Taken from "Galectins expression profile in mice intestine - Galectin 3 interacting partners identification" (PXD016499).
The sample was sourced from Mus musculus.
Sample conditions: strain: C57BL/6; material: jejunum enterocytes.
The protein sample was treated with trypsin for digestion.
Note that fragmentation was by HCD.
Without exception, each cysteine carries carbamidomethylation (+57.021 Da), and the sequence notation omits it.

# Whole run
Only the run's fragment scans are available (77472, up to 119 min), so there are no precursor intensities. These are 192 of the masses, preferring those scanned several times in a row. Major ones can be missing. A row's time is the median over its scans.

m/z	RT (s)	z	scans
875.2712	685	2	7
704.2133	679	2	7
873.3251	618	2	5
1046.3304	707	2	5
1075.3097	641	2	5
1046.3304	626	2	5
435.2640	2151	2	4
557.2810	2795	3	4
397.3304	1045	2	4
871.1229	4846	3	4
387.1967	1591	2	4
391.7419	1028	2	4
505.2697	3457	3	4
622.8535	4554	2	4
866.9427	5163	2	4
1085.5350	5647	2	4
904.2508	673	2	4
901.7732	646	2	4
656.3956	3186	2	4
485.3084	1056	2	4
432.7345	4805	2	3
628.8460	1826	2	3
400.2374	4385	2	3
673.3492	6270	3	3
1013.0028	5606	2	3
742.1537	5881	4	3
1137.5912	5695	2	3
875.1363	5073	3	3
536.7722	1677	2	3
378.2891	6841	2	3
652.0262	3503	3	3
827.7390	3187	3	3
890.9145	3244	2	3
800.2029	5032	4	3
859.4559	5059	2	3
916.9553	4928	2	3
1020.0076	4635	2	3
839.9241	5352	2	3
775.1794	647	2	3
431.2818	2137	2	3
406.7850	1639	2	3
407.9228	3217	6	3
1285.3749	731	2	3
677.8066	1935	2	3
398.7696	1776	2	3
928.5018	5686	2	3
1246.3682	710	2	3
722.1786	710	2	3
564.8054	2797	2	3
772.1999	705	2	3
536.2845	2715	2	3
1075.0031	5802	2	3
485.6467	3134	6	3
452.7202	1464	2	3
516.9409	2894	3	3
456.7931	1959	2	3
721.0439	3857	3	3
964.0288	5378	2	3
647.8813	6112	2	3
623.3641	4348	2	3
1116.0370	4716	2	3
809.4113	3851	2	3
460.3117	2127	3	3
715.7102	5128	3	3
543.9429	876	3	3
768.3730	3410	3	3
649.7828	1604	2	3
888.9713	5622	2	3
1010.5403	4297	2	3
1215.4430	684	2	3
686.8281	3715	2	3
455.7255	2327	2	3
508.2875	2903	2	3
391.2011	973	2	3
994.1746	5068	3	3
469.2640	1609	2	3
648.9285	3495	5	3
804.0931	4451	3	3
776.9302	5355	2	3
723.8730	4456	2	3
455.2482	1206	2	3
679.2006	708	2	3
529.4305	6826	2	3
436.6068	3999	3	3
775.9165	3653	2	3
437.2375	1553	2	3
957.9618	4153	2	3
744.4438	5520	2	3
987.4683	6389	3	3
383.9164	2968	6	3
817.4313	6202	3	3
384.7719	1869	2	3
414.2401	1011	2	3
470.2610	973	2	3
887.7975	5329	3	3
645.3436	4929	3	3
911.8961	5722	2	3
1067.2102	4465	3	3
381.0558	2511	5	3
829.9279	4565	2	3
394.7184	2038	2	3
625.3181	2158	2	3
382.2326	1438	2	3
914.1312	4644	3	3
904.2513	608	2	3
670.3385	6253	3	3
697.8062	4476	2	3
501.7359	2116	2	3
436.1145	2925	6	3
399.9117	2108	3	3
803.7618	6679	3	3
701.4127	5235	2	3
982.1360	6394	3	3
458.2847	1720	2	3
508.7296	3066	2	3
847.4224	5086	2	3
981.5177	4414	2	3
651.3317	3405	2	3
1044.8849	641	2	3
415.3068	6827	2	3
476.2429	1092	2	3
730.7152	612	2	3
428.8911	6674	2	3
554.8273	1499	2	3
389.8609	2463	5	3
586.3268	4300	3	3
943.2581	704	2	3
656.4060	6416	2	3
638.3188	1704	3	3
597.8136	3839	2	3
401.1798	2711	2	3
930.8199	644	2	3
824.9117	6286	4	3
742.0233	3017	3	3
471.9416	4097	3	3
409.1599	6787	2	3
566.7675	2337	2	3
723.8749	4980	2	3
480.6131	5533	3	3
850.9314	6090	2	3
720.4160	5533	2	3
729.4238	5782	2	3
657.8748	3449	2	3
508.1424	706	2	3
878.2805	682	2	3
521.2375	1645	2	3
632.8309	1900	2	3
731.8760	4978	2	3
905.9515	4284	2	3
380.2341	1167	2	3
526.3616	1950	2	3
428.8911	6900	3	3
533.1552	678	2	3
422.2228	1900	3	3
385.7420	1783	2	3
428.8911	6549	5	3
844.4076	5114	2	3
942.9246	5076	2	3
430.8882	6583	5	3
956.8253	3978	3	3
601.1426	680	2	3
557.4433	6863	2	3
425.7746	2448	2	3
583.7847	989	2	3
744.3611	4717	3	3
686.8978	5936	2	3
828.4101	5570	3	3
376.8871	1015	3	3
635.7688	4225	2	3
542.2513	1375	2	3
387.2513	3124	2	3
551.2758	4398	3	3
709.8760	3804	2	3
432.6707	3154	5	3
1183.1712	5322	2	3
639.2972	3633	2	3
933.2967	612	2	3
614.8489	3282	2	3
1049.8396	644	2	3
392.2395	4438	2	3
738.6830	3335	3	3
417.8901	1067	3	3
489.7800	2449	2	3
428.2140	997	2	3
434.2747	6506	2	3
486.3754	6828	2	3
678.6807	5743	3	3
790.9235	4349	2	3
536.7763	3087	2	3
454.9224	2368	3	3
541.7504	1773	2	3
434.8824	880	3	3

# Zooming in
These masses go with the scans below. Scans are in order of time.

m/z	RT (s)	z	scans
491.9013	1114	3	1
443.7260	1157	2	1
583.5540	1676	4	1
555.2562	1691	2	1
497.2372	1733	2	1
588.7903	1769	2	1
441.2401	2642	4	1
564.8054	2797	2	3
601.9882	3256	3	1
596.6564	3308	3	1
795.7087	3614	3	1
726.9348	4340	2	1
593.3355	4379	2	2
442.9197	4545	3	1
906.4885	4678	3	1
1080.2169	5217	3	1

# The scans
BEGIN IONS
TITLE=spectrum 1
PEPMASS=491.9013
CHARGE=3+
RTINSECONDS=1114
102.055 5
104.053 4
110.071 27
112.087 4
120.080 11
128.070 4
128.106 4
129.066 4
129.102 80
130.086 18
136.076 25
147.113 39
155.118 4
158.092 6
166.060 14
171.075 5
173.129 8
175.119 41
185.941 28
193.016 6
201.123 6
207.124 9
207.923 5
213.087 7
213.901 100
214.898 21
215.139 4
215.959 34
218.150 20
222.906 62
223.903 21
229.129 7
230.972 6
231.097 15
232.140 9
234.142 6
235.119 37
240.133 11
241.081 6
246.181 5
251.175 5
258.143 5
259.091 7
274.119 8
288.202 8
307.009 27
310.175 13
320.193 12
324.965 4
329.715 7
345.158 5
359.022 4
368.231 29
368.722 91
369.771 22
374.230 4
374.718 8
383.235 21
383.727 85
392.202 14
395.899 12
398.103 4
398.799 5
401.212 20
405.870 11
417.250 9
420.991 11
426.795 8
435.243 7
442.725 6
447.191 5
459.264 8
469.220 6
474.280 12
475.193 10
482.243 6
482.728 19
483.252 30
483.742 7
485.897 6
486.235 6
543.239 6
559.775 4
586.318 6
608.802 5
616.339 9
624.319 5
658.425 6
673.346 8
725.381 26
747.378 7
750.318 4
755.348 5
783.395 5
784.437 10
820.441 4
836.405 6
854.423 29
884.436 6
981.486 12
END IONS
Putative peptide: EEPHPHMSKPER 99%
Fragment annotation: a1 at 102.06; immonium M at 104.05; immonium H at 110.07; immonium R-NH3 at 112.09; y1-NH3 at 158.09; y1 at 175.12; a2 at 231.10; b2-H2O at 241.08; b2 at 259.09; y3 at 401.21; y10+++ at 405.87; y7++ at 442.73; b4-H2O at 475.19; y8-H2O++ at 482.24; y8-NH3++ at 482.73; parent-H2O+++ at 485.90; parent-H2O+++ iso1 at 486.24; y9++ at 559.78; y5 at 616.34; y6 at 747.38; y7 at 884.44; y8 at 981.49

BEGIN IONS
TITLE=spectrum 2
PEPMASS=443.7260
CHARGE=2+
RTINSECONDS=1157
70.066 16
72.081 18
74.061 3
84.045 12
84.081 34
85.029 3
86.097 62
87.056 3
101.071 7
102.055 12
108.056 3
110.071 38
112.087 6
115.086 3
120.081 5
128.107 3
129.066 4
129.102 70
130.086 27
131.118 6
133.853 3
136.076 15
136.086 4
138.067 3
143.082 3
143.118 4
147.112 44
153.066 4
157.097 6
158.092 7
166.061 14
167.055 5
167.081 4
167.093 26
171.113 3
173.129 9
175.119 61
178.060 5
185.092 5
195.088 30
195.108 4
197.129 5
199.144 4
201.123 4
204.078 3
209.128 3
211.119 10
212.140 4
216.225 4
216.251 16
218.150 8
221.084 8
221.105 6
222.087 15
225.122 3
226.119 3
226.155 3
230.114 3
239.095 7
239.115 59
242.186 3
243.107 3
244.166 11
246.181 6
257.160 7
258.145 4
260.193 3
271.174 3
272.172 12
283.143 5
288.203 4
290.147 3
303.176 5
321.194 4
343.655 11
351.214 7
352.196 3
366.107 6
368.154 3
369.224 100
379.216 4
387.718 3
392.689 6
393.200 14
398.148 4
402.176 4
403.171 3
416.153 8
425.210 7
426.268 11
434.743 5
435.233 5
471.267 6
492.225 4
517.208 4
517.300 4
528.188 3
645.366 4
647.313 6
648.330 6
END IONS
Putative peptide: THECLVK 98%
Fragment annotation: immonium V at 72.08; a1 at 74.06; immonium E-H2O at 84.05; immonium K-NH3 at 84.08; immonium L/I at 86.10; immonium E at 102.06; immonium H at 110.07; y1-H2O at 129.10; y1-NH3 at 130.09; y1 at 147.11; a2 at 211.12; b2-H2O at 221.11; b2 at 239.12; y2 at 246.18; b3 at 368.15; y6++ at 393.20; b4 at 528.19; y5 at 648.33

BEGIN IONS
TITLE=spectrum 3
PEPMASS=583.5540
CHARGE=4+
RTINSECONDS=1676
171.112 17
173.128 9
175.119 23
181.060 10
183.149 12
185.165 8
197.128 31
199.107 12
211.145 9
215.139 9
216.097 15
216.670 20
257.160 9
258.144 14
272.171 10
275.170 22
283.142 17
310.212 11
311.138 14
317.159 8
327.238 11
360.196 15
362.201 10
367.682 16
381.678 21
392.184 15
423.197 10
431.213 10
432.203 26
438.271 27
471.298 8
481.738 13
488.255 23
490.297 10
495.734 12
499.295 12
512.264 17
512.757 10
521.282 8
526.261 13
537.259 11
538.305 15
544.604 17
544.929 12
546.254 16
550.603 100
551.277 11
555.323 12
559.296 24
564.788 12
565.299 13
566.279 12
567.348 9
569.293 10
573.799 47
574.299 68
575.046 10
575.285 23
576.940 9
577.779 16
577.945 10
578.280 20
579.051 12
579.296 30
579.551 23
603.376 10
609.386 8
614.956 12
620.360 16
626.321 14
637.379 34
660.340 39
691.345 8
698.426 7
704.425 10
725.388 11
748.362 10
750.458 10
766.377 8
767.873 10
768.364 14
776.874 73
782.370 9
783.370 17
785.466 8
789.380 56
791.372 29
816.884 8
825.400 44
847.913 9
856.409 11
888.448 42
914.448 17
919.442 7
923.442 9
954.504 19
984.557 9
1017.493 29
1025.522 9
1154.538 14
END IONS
Putative peptide: QGRPVVICDKEDTETIKNTK 90%
Fragment annotation: y3 at 362.20; y4 at 490.30; b5-NH3 at 521.28; b5 at 538.31; b15+++ at 576.94; parent-H2O++++ at 579.05; parent-NH3++++ at 579.30; parent-NH3++++ iso1 at 579.55; y5 at 603.38; b6-NH3 at 620.36; b6 at 637.38; y6 at 704.43; b7 at 750.46; y13-H2O++ at 782.37; y13++ at 791.37; y14++ at 847.91; b15-NH3++ at 856.41; y15-H2O++ at 888.45; b9 at 1025.52

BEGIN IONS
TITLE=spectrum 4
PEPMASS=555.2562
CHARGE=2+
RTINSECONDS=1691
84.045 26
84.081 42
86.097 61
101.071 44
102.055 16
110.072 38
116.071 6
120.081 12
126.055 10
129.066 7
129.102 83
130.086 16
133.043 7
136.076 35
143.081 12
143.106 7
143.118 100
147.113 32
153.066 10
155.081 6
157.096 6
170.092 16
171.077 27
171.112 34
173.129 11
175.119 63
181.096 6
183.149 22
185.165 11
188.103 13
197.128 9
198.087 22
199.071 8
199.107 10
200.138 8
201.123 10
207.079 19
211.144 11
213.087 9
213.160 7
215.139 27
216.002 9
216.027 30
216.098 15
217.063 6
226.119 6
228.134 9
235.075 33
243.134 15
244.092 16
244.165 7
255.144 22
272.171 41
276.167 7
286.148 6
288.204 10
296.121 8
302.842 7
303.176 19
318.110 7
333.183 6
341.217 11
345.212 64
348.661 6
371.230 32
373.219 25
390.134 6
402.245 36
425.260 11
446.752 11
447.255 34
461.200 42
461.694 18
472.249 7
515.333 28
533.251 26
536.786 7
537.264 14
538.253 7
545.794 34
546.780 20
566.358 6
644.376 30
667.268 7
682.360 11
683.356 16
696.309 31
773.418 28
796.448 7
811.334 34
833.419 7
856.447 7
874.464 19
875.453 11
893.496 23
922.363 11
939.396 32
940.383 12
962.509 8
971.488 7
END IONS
Putative peptide: AVQDYCTPR 99%
Fragment annotation: immonium Q-NH3 at 84.05; immonium Q at 101.07; immonium C(cam) at 133.04; immonium Y at 136.08; a2 at 143.12; b2 at 171.11; y1 at 175.12; y2-NH3 at 255.14; y2 at 272.17; y5++ at 348.66; y3 at 373.22; y7-H2O++ at 461.20; y7-NH3++ at 461.69; y4 at 533.25; y5 at 696.31; y6 at 811.33; y7-NH3 at 922.36; y7 at 939.40

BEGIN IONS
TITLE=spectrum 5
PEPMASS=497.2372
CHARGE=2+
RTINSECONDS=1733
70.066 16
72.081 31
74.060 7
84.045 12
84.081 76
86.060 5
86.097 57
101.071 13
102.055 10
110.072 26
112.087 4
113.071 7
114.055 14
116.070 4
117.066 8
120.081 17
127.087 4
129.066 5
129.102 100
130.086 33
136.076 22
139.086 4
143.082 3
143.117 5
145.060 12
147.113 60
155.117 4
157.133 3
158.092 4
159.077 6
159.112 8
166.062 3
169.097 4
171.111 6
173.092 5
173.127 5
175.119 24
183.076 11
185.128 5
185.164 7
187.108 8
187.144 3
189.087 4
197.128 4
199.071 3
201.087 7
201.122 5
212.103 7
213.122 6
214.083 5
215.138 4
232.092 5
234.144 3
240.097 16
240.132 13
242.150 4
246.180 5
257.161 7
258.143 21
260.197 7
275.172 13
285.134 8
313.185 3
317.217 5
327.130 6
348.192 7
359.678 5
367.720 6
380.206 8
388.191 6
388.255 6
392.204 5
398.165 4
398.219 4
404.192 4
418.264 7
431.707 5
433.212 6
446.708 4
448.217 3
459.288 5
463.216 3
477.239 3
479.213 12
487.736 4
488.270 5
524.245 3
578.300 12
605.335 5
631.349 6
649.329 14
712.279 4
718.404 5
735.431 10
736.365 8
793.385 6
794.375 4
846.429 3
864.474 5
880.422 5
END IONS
Putative peptide: [Acetyl]-ASGSACTAVK 99%
Fragment annotation: immonium V at 72.08; immonium T at 74.06; immonium K-NH3 at 84.08; a1 at 86.06; b1 at 114.06; y1-H2O at 129.10; y1-NH3 at 130.09; y1 at 147.11; a2 at 173.09; b2-H2O at 183.08; b2 at 201.09; int. SGS-H2O at 214.08; int. SGS at 232.09; b3-H2O at 240.10; y2 at 246.18; y3 at 317.22; b4-H2O at 327.13; y7-H2O++ at 359.68; y8-H2O++ at 388.19; b5-H2O at 398.17; y4 at 418.26; y9-H2O++ at 431.71; y5 at 578.30; y6 at 649.33; y7 at 736.37; y8 at 793.39; y9 at 880.42

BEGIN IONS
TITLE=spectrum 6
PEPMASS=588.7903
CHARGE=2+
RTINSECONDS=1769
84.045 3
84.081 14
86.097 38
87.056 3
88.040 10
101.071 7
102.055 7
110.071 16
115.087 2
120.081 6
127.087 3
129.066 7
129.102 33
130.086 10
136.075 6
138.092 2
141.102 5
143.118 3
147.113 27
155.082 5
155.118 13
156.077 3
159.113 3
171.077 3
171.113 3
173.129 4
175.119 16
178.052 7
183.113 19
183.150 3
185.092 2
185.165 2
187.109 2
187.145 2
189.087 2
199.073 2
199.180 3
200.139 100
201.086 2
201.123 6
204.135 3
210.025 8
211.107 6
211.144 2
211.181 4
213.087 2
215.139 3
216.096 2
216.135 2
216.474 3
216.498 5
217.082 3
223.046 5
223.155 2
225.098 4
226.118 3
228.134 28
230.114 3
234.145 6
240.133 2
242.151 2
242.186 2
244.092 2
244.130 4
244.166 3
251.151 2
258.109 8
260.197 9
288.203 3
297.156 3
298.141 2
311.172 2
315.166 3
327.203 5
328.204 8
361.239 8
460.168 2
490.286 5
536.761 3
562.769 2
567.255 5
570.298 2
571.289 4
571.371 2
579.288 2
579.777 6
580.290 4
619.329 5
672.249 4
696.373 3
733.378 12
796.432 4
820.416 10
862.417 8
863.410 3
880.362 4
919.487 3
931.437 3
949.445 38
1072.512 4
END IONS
Putative peptide: NLSENEETIK 99%
Fragment annotation: immonium E-H2O at 84.05; immonium K-NH3 at 84.08; immonium L/I at 86.10; a1 at 87.06; immonium E at 102.06; y1-H2O at 129.10; y1-NH3 at 130.09; y1 at 147.11; int. LS-CO at 173.13; int. LS-H2O at 183.11; int. TI-CO at 187.15; int. SE-CO at 189.09; int. SE-H2O at 199.07; a2 at 200.14; int. LS at 201.12; b2-NH3 at 211.11; int. TI at 215.14; int. EN-CO at 216.10; int. SE at 217.08; b2 at 228.13; y2-H2O at 242.19; int. EN at 244.09; y2 at 260.20; b3-H2O at 297.16; b3-NH3 at 298.14; b3 at 315.17; int. SENE at 460.17; y4 at 490.29; y5 at 619.33; y6 at 733.38; y7 at 862.42; y8-H2O at 931.44; y8 at 949.45

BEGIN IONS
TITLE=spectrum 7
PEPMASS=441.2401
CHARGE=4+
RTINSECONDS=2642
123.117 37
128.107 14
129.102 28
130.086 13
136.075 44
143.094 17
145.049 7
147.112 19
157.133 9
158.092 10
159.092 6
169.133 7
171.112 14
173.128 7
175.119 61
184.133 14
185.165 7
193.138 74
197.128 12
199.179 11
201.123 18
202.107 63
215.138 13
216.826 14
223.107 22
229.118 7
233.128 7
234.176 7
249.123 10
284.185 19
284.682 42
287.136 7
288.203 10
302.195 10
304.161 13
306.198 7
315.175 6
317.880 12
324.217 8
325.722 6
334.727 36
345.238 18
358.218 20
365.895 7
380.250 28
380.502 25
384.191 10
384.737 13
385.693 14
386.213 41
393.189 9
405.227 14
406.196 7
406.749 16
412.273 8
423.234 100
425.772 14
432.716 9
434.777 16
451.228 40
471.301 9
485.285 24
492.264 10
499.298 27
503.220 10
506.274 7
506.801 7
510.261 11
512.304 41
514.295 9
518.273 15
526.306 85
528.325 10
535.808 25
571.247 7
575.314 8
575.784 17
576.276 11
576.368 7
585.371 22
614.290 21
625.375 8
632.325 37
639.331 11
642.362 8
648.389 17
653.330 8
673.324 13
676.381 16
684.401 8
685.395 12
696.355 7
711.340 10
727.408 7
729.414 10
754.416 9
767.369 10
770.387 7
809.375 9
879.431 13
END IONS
Putative peptide: RASALIDRPAPYFER 99%
Fragment annotation: immonium Y at 136.08; b3++ at 158.09; y1 at 175.12; y2-NH3 at 287.14; y2 at 304.16; b3 at 315.18; a4 at 358.22; y9+++ at 384.19; b4 at 386.21; y3 at 451.23; a5 at 471.30; b5 at 499.30; y8++ at 518.27; b10++ at 526.31; y9++ at 575.78; int. PAPYF at 576.28; y4 at 614.29; y10++ at 632.33; y5 at 711.34; b7 at 727.41; y7 at 879.43

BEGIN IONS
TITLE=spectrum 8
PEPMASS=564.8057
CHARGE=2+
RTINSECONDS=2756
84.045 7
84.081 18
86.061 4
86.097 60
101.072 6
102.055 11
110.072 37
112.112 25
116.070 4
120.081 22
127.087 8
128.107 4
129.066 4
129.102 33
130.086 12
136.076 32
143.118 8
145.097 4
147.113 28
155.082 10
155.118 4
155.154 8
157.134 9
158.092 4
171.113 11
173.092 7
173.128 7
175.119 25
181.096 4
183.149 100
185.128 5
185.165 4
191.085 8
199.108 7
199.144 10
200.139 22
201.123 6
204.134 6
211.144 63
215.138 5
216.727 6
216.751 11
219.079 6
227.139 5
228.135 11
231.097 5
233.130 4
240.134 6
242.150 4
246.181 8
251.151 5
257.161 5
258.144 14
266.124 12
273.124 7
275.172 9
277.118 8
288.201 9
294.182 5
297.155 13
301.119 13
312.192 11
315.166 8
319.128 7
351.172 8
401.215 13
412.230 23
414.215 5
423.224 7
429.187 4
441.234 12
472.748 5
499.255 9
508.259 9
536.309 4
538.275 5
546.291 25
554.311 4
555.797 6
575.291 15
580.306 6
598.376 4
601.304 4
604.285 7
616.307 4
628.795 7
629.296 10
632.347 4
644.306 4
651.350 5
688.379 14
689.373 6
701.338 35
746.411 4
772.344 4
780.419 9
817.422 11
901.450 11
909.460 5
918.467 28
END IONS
Putative peptide: [Delta:H(2)C(2)]-LATELYHQK 75%
Fragment annotation: immonium E-H2O at 84.05; immonium K-NH3 at 84.08; immonium L/I at 86.10; immonium Q at 101.07; immonium E at 102.06; immonium H at 110.07; a1 at 112.11; y1-H2O at 129.10; y1-NH3 at 130.09; immonium Y at 136.08; int. AT-CO at 145.10; y1 at 147.11; int. AT-H2O at 155.08; int. AT at 173.09; a2 at 183.15; b2 at 211.14; int. TE at 231.10; y2-H2O at 257.16; y2-NH3 at 258.14; int. HQ at 266.12; y2 at 275.17; b3-H2O at 294.18; b3 at 312.19; y3 at 412.23; int. LYH at 414.22; b4-H2O at 423.22; int. YHQ at 429.19; b4 at 441.23; b5-H2O at 536.31; parent-H2O++ at 555.80; y4 at 575.29; y5 at 688.38; y6 at 817.42; y7 at 918.47

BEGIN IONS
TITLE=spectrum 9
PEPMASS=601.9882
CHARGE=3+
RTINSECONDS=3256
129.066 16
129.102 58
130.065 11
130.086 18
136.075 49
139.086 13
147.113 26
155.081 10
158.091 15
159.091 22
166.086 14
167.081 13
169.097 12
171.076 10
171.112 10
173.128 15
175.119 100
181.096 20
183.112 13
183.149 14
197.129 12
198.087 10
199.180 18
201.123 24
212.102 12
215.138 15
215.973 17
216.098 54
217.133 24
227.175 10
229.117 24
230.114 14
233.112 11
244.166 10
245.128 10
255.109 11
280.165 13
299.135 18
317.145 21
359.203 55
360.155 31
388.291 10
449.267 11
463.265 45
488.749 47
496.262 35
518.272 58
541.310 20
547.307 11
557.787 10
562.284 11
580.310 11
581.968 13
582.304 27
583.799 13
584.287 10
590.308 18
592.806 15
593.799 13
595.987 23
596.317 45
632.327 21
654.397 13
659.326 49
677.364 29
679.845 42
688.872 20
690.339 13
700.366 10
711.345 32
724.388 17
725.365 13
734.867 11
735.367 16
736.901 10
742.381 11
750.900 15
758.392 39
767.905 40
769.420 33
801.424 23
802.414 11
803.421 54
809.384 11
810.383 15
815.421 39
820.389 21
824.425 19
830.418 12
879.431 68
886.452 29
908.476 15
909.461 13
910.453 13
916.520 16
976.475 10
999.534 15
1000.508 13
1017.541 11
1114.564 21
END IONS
Relative to scan 7, this peptide measures about 42.01 Da heavier. Recurring here: that scan's y1, y5, y7, y8++ and y10++. Shifted by that mass, divided by the ion's charge: that scan's b5 to 541.31, b7 to 769.42, b10++ to 547.31.
Putative peptide: [Acetyl]-RASALIDRPAPYFER 65%
Fragment annotation: immonium Y at 136.08; y1-NH3 at 158.09; y1 at 175.12; int. ASA-H2O at 212.10; int. ASA at 230.11; y4-NH3++ at 299.14; b8++ at 463.27; y8++ at 518.27; b5 at 541.31; b10++ at 547.31; parent-H2O+++ at 595.99; parent-NH3+++ at 596.32; y10++ at 632.33; b6 at 654.40; b12++ at 677.36; y11++ at 688.87; y5 at 711.35; y12++ at 724.39; b13-NH3++ at 742.38; b13++ at 750.90; y13++ at 767.91; b7 at 769.42; y14++ at 803.42; b14++ at 815.42; y7 at 879.43

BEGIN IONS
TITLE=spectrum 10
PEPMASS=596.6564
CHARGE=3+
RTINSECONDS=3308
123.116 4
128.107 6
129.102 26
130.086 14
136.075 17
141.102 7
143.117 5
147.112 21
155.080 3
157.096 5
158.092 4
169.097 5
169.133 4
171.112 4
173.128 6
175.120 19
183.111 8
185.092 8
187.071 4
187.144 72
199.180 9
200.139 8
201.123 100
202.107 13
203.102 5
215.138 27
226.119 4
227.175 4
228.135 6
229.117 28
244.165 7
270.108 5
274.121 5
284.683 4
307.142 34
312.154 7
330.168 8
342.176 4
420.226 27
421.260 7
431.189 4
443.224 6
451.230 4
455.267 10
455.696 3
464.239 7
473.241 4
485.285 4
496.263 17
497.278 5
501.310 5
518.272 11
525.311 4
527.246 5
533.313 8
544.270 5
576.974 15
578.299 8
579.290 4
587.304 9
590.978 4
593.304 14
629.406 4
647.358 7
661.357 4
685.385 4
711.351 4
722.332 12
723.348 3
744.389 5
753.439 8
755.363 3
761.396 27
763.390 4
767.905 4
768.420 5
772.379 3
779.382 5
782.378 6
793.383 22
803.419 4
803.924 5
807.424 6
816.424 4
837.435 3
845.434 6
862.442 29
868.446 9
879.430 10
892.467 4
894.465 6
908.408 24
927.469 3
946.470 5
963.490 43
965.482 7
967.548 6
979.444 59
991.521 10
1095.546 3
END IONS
Putative peptide: [Delta:H(2)C(2)]-RASALIDRPAPYFER 25%
Fragment annotation: immonium Y at 136.08; y1-NH3 at 158.09; y1 at 175.12; y3++ at 226.12; y3 at 451.23; b8++ at 455.27; y8++ at 518.27; b5 at 525.31; parent-NH3+++ at 590.98; y5 at 711.35; b7 at 753.44; y13++ at 767.91; y6 at 782.38; y14++ at 803.42; y14++ iso1 at 803.92; b14++ at 807.42; y7 at 879.43

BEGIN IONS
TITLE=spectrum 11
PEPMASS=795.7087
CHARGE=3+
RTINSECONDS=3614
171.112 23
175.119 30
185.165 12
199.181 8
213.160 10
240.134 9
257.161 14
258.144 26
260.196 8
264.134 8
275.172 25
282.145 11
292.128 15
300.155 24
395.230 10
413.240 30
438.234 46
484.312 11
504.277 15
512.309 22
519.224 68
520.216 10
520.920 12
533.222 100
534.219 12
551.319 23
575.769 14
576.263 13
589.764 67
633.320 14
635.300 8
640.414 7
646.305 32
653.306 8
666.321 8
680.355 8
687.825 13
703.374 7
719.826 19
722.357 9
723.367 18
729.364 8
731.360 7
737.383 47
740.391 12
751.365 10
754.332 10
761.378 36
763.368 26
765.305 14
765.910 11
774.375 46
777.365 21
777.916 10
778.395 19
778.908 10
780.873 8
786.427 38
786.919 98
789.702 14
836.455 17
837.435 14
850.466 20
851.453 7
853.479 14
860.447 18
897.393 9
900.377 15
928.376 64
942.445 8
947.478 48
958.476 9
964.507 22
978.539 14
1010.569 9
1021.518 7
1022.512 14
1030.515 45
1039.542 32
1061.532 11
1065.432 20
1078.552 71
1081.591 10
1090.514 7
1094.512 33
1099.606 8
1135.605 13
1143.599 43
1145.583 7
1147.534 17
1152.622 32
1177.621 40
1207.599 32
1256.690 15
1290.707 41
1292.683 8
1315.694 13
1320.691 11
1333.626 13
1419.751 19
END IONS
Putative peptide: YERDSNYHLLM[Oxidation]SVQESLER 99%
Fragment annotation: y1 at 175.12; y4 at 504.28; b8++ at 533.22; b9++ at 589.76; y5 at 633.32; b10++ at 646.31; b11++ at 719.83; b12-H2O++ at 754.33; y6 at 761.38; parent-CH4SO+++ at 774.38; parent-H2O+++ at 789.70; y7 at 860.45; b7 at 928.38; y8 at 947.48; y9-CH4SO at 1030.52; b8 at 1065.43; y9 at 1094.51; y10-CH4SO at 1143.60; y10 at 1207.60; y11-CH4SO at 1256.69; y11 at 1320.69

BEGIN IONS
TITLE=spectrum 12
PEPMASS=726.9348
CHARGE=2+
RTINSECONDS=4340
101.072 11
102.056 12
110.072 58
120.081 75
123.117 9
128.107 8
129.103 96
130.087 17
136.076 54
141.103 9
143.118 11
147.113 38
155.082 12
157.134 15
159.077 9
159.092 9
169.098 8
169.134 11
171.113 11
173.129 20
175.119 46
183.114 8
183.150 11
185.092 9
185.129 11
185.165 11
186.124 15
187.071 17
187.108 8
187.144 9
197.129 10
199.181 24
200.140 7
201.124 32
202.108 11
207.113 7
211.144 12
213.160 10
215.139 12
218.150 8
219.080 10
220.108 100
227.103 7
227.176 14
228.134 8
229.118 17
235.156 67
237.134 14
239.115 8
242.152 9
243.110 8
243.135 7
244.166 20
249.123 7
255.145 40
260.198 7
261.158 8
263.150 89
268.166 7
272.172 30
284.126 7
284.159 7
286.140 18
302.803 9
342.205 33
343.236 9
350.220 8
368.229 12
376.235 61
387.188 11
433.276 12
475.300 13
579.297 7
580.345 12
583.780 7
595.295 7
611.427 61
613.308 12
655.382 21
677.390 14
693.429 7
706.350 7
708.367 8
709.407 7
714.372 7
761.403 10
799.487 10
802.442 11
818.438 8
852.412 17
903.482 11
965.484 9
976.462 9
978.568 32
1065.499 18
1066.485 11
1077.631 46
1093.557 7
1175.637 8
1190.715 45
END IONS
Putative peptide: [Delta:H(2)C(2)]-VHLVGIDIFTGKK 85%
Fragment annotation: immonium H at 110.07; immonium F at 120.08; y1-H2O at 129.10; y1-NH3 at 130.09; y1 at 147.11; a2 at 235.16; b2 at 263.15; int. GID at 286.14; int. IDI at 342.21; int. HLV at 350.22; b3 at 376.24; y4 at 433.28; b4 at 475.30; y5 at 580.35; y12-H2O++ at 655.38; y6 at 693.43; y9 at 978.57; y10 at 1077.63; y11 at 1190.72

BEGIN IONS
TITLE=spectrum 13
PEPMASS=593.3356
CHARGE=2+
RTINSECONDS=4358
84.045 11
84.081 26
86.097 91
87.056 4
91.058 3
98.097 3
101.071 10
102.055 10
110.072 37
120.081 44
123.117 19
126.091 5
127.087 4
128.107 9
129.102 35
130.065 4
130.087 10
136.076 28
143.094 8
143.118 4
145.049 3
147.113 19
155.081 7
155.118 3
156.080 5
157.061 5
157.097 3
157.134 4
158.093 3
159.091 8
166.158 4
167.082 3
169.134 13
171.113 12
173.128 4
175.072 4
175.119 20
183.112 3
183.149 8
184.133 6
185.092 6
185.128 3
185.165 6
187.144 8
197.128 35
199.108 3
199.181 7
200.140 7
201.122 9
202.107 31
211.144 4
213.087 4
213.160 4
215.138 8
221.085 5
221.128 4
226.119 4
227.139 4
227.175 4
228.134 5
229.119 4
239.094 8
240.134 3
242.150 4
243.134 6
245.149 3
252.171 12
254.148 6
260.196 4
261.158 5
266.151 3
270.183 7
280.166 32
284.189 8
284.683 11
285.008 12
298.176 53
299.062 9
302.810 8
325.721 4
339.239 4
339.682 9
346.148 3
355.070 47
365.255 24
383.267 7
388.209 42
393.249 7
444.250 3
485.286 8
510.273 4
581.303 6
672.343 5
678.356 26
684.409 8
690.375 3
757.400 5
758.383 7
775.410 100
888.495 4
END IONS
Putative peptide: [Delta:H(2)C(2)]-LGTLPPAFSTR 85%
Fragment annotation: immonium L/I at 86.10; immonium F at 120.08; y1-NH3 at 158.09; a2 at 169.13; y1 at 175.12; int. LP-CO at 183.15; int. TL-CO at 187.14; b2 at 197.13; int. LP at 211.14; int. TL at 215.14; int. PPA at 266.15; a3 at 270.18; b3-H2O at 280.17; b3 at 298.18; y6++ at 339.68; y7++ at 388.21; b4-H2O at 393.25; y5 at 581.30; y6 at 678.36; y7-H2O at 757.40; y7-NH3 at 758.38; y7 at 775.41; y8 at 888.50

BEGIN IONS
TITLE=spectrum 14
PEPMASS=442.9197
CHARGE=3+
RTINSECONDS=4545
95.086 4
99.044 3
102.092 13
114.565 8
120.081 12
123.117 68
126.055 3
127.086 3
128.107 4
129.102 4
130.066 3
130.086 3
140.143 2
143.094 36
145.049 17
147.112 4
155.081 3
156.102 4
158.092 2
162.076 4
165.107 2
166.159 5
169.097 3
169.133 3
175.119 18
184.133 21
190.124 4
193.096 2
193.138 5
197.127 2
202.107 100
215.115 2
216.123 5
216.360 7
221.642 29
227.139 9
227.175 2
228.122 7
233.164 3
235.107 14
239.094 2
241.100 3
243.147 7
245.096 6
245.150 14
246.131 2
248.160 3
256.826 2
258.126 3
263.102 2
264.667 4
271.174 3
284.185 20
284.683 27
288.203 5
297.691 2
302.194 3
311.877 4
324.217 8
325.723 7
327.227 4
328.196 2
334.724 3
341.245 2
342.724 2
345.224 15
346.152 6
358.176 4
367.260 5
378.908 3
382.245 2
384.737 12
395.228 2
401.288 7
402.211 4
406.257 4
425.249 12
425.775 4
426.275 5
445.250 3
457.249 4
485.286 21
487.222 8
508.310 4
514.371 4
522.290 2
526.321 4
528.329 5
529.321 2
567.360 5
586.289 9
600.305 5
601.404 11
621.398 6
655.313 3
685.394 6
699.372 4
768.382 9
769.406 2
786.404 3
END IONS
Putative peptide: VPM[Oxidation]LELSVPGIR 99%
Fragment annotation: y1-NH3 at 158.09; a2 at 169.13; y1 at 175.12; b2 at 197.13; y4++ at 221.64; y5++ at 271.17; y2 at 288.20; y3-NH3 at 328.20; y3 at 345.22; y4-NH3 at 425.25; b4 at 457.25; b5-CH4SO at 522.29; b5 at 586.29; b6 at 699.37; b7 at 786.40

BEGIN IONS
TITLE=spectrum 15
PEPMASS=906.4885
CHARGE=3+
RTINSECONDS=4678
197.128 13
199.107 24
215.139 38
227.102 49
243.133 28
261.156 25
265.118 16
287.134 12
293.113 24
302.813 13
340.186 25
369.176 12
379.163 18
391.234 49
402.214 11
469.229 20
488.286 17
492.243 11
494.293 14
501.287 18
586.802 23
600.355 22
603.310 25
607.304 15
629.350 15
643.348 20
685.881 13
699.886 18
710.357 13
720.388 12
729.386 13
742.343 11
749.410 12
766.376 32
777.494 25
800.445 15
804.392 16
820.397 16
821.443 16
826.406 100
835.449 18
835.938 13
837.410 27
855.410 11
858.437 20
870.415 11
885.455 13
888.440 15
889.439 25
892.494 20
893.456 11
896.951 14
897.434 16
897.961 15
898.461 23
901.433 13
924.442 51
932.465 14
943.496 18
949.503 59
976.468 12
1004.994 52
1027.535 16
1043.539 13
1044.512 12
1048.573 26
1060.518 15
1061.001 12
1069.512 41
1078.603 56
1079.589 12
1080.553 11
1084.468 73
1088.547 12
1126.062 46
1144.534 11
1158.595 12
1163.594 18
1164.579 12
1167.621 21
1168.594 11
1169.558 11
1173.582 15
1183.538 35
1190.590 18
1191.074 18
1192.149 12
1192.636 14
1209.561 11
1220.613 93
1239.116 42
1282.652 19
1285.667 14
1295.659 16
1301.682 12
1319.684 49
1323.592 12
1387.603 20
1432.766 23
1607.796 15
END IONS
Putative peptide: KCIVVEEGKEILVGDVGATITDPFK 99%
Fragment annotation: y3 at 391.23; b3 at 402.21; b4 at 501.29; b10++ at 586.80; b5 at 600.36; y5 at 607.30; b11++ at 643.35; b12++ at 699.89; y6 at 720.39; b6 at 729.39; b13++ at 749.41; y7 at 821.44; b15++ at 835.45; b7 at 858.44; y8 at 892.49; b8-H2O at 897.43; y9-NH3 at 932.47; y9 at 949.50; b9 at 1043.54; y10 at 1048.57; y11 at 1163.59; y12 at 1220.61; b11 at 1285.67; y13-H2O at 1301.68; y13 at 1319.68; y14 at 1432.77
Likely co-fragmented peptide: YTNLSYIGEGAYGM[Oxidation]VCSAYDNLNK (3+, m/z 907.08): y2 at 261.16; b2 at 265.12; b3 at 379.16; y4 at 488.29; b4 at 492.24; y5 at 603.31; b6 at 742.34; y6 at 766.38; y7 at 837.41; y8 at 924.44; y9 at 1084.47; y10 at 1183.54; y12 at 1387.60

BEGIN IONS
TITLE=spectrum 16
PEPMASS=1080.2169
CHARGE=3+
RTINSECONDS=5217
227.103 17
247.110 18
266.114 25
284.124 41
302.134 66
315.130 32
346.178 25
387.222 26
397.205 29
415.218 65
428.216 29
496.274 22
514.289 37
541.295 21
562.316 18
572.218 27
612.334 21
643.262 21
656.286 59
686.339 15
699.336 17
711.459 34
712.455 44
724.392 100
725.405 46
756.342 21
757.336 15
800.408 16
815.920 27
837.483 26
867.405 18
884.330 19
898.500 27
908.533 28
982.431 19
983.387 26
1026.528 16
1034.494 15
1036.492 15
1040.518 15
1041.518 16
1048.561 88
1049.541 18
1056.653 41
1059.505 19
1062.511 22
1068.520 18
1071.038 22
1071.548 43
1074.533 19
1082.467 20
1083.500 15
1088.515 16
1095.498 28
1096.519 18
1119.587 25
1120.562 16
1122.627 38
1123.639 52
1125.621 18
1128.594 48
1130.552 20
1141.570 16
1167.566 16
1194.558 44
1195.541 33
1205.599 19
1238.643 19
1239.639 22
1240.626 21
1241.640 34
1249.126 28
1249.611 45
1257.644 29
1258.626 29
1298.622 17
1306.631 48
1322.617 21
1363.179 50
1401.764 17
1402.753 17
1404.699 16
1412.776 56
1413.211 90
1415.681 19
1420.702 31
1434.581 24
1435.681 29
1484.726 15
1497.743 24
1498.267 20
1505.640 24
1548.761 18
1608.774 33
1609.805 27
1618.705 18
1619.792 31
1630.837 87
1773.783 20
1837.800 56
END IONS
Putative peptide: [Acetyl]-TTGIVLDSGDGVTHNVPIYEGYALPHAIMR 80%
Fragment annotation: b2-H2O at 227.10; b3-H2O at 284.12; b3 at 302.13; a4 at 387.22; b4-H2O at 397.21; b4 at 415.22; b5-H2O at 496.27; b5 at 514.29; y6 at 724.39; y14++ at 815.92; y7 at 837.48; y18++ at 1041.52; parent-NH3+++ at 1074.53; y20++ at 1119.59; y10 at 1128.59; y22++ at 1205.60; y11-H2O at 1239.64; b13-H2O at 1240.63; y23++ at 1249.13; b24-NH3++ at 1249.61; y11 at 1257.64; b13 at 1258.63; b25++ at 1306.63; y25++ at 1363.18; y12 at 1420.70; y28++ at 1497.74; b16 at 1608.77; y14 at 1630.84

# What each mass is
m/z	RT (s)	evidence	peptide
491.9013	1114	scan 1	EEPHPHMSKPER
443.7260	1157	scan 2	THECLVK
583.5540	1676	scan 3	QGRPVVICDKEDTETIKNTK
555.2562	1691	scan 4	AVQDYCTPR
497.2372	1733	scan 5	[Acetyl]-ASGSACTAVK
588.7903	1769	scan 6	NLSENEETIK
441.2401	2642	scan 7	RASALIDRPAPYFER
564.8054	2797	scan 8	[Delta:H(2)C(2)]-LATELYHQK (uncertain)
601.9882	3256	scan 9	[Acetyl]-RASALIDRPAPYFER (uncertain)
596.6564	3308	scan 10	[Delta:H(2)C(2)]-RASALIDRPAPYFER (only a guess)
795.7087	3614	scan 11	YERDSNYHLLM[Oxidation]SVQESLER
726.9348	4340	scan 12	[Delta:H(2)C(2)]-VHLVGIDIFTGKK
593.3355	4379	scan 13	[Delta:H(2)C(2)]-LGTLPPAFSTR
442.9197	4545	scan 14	VPM[Oxidation]LELSVPGIR
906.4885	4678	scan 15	KCIVVEEGKEILVGDVGATITDPFK
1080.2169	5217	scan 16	[Acetyl]-TTGIVLDSGDGVTHNVPIYEGYALPHAIMR (uncertain)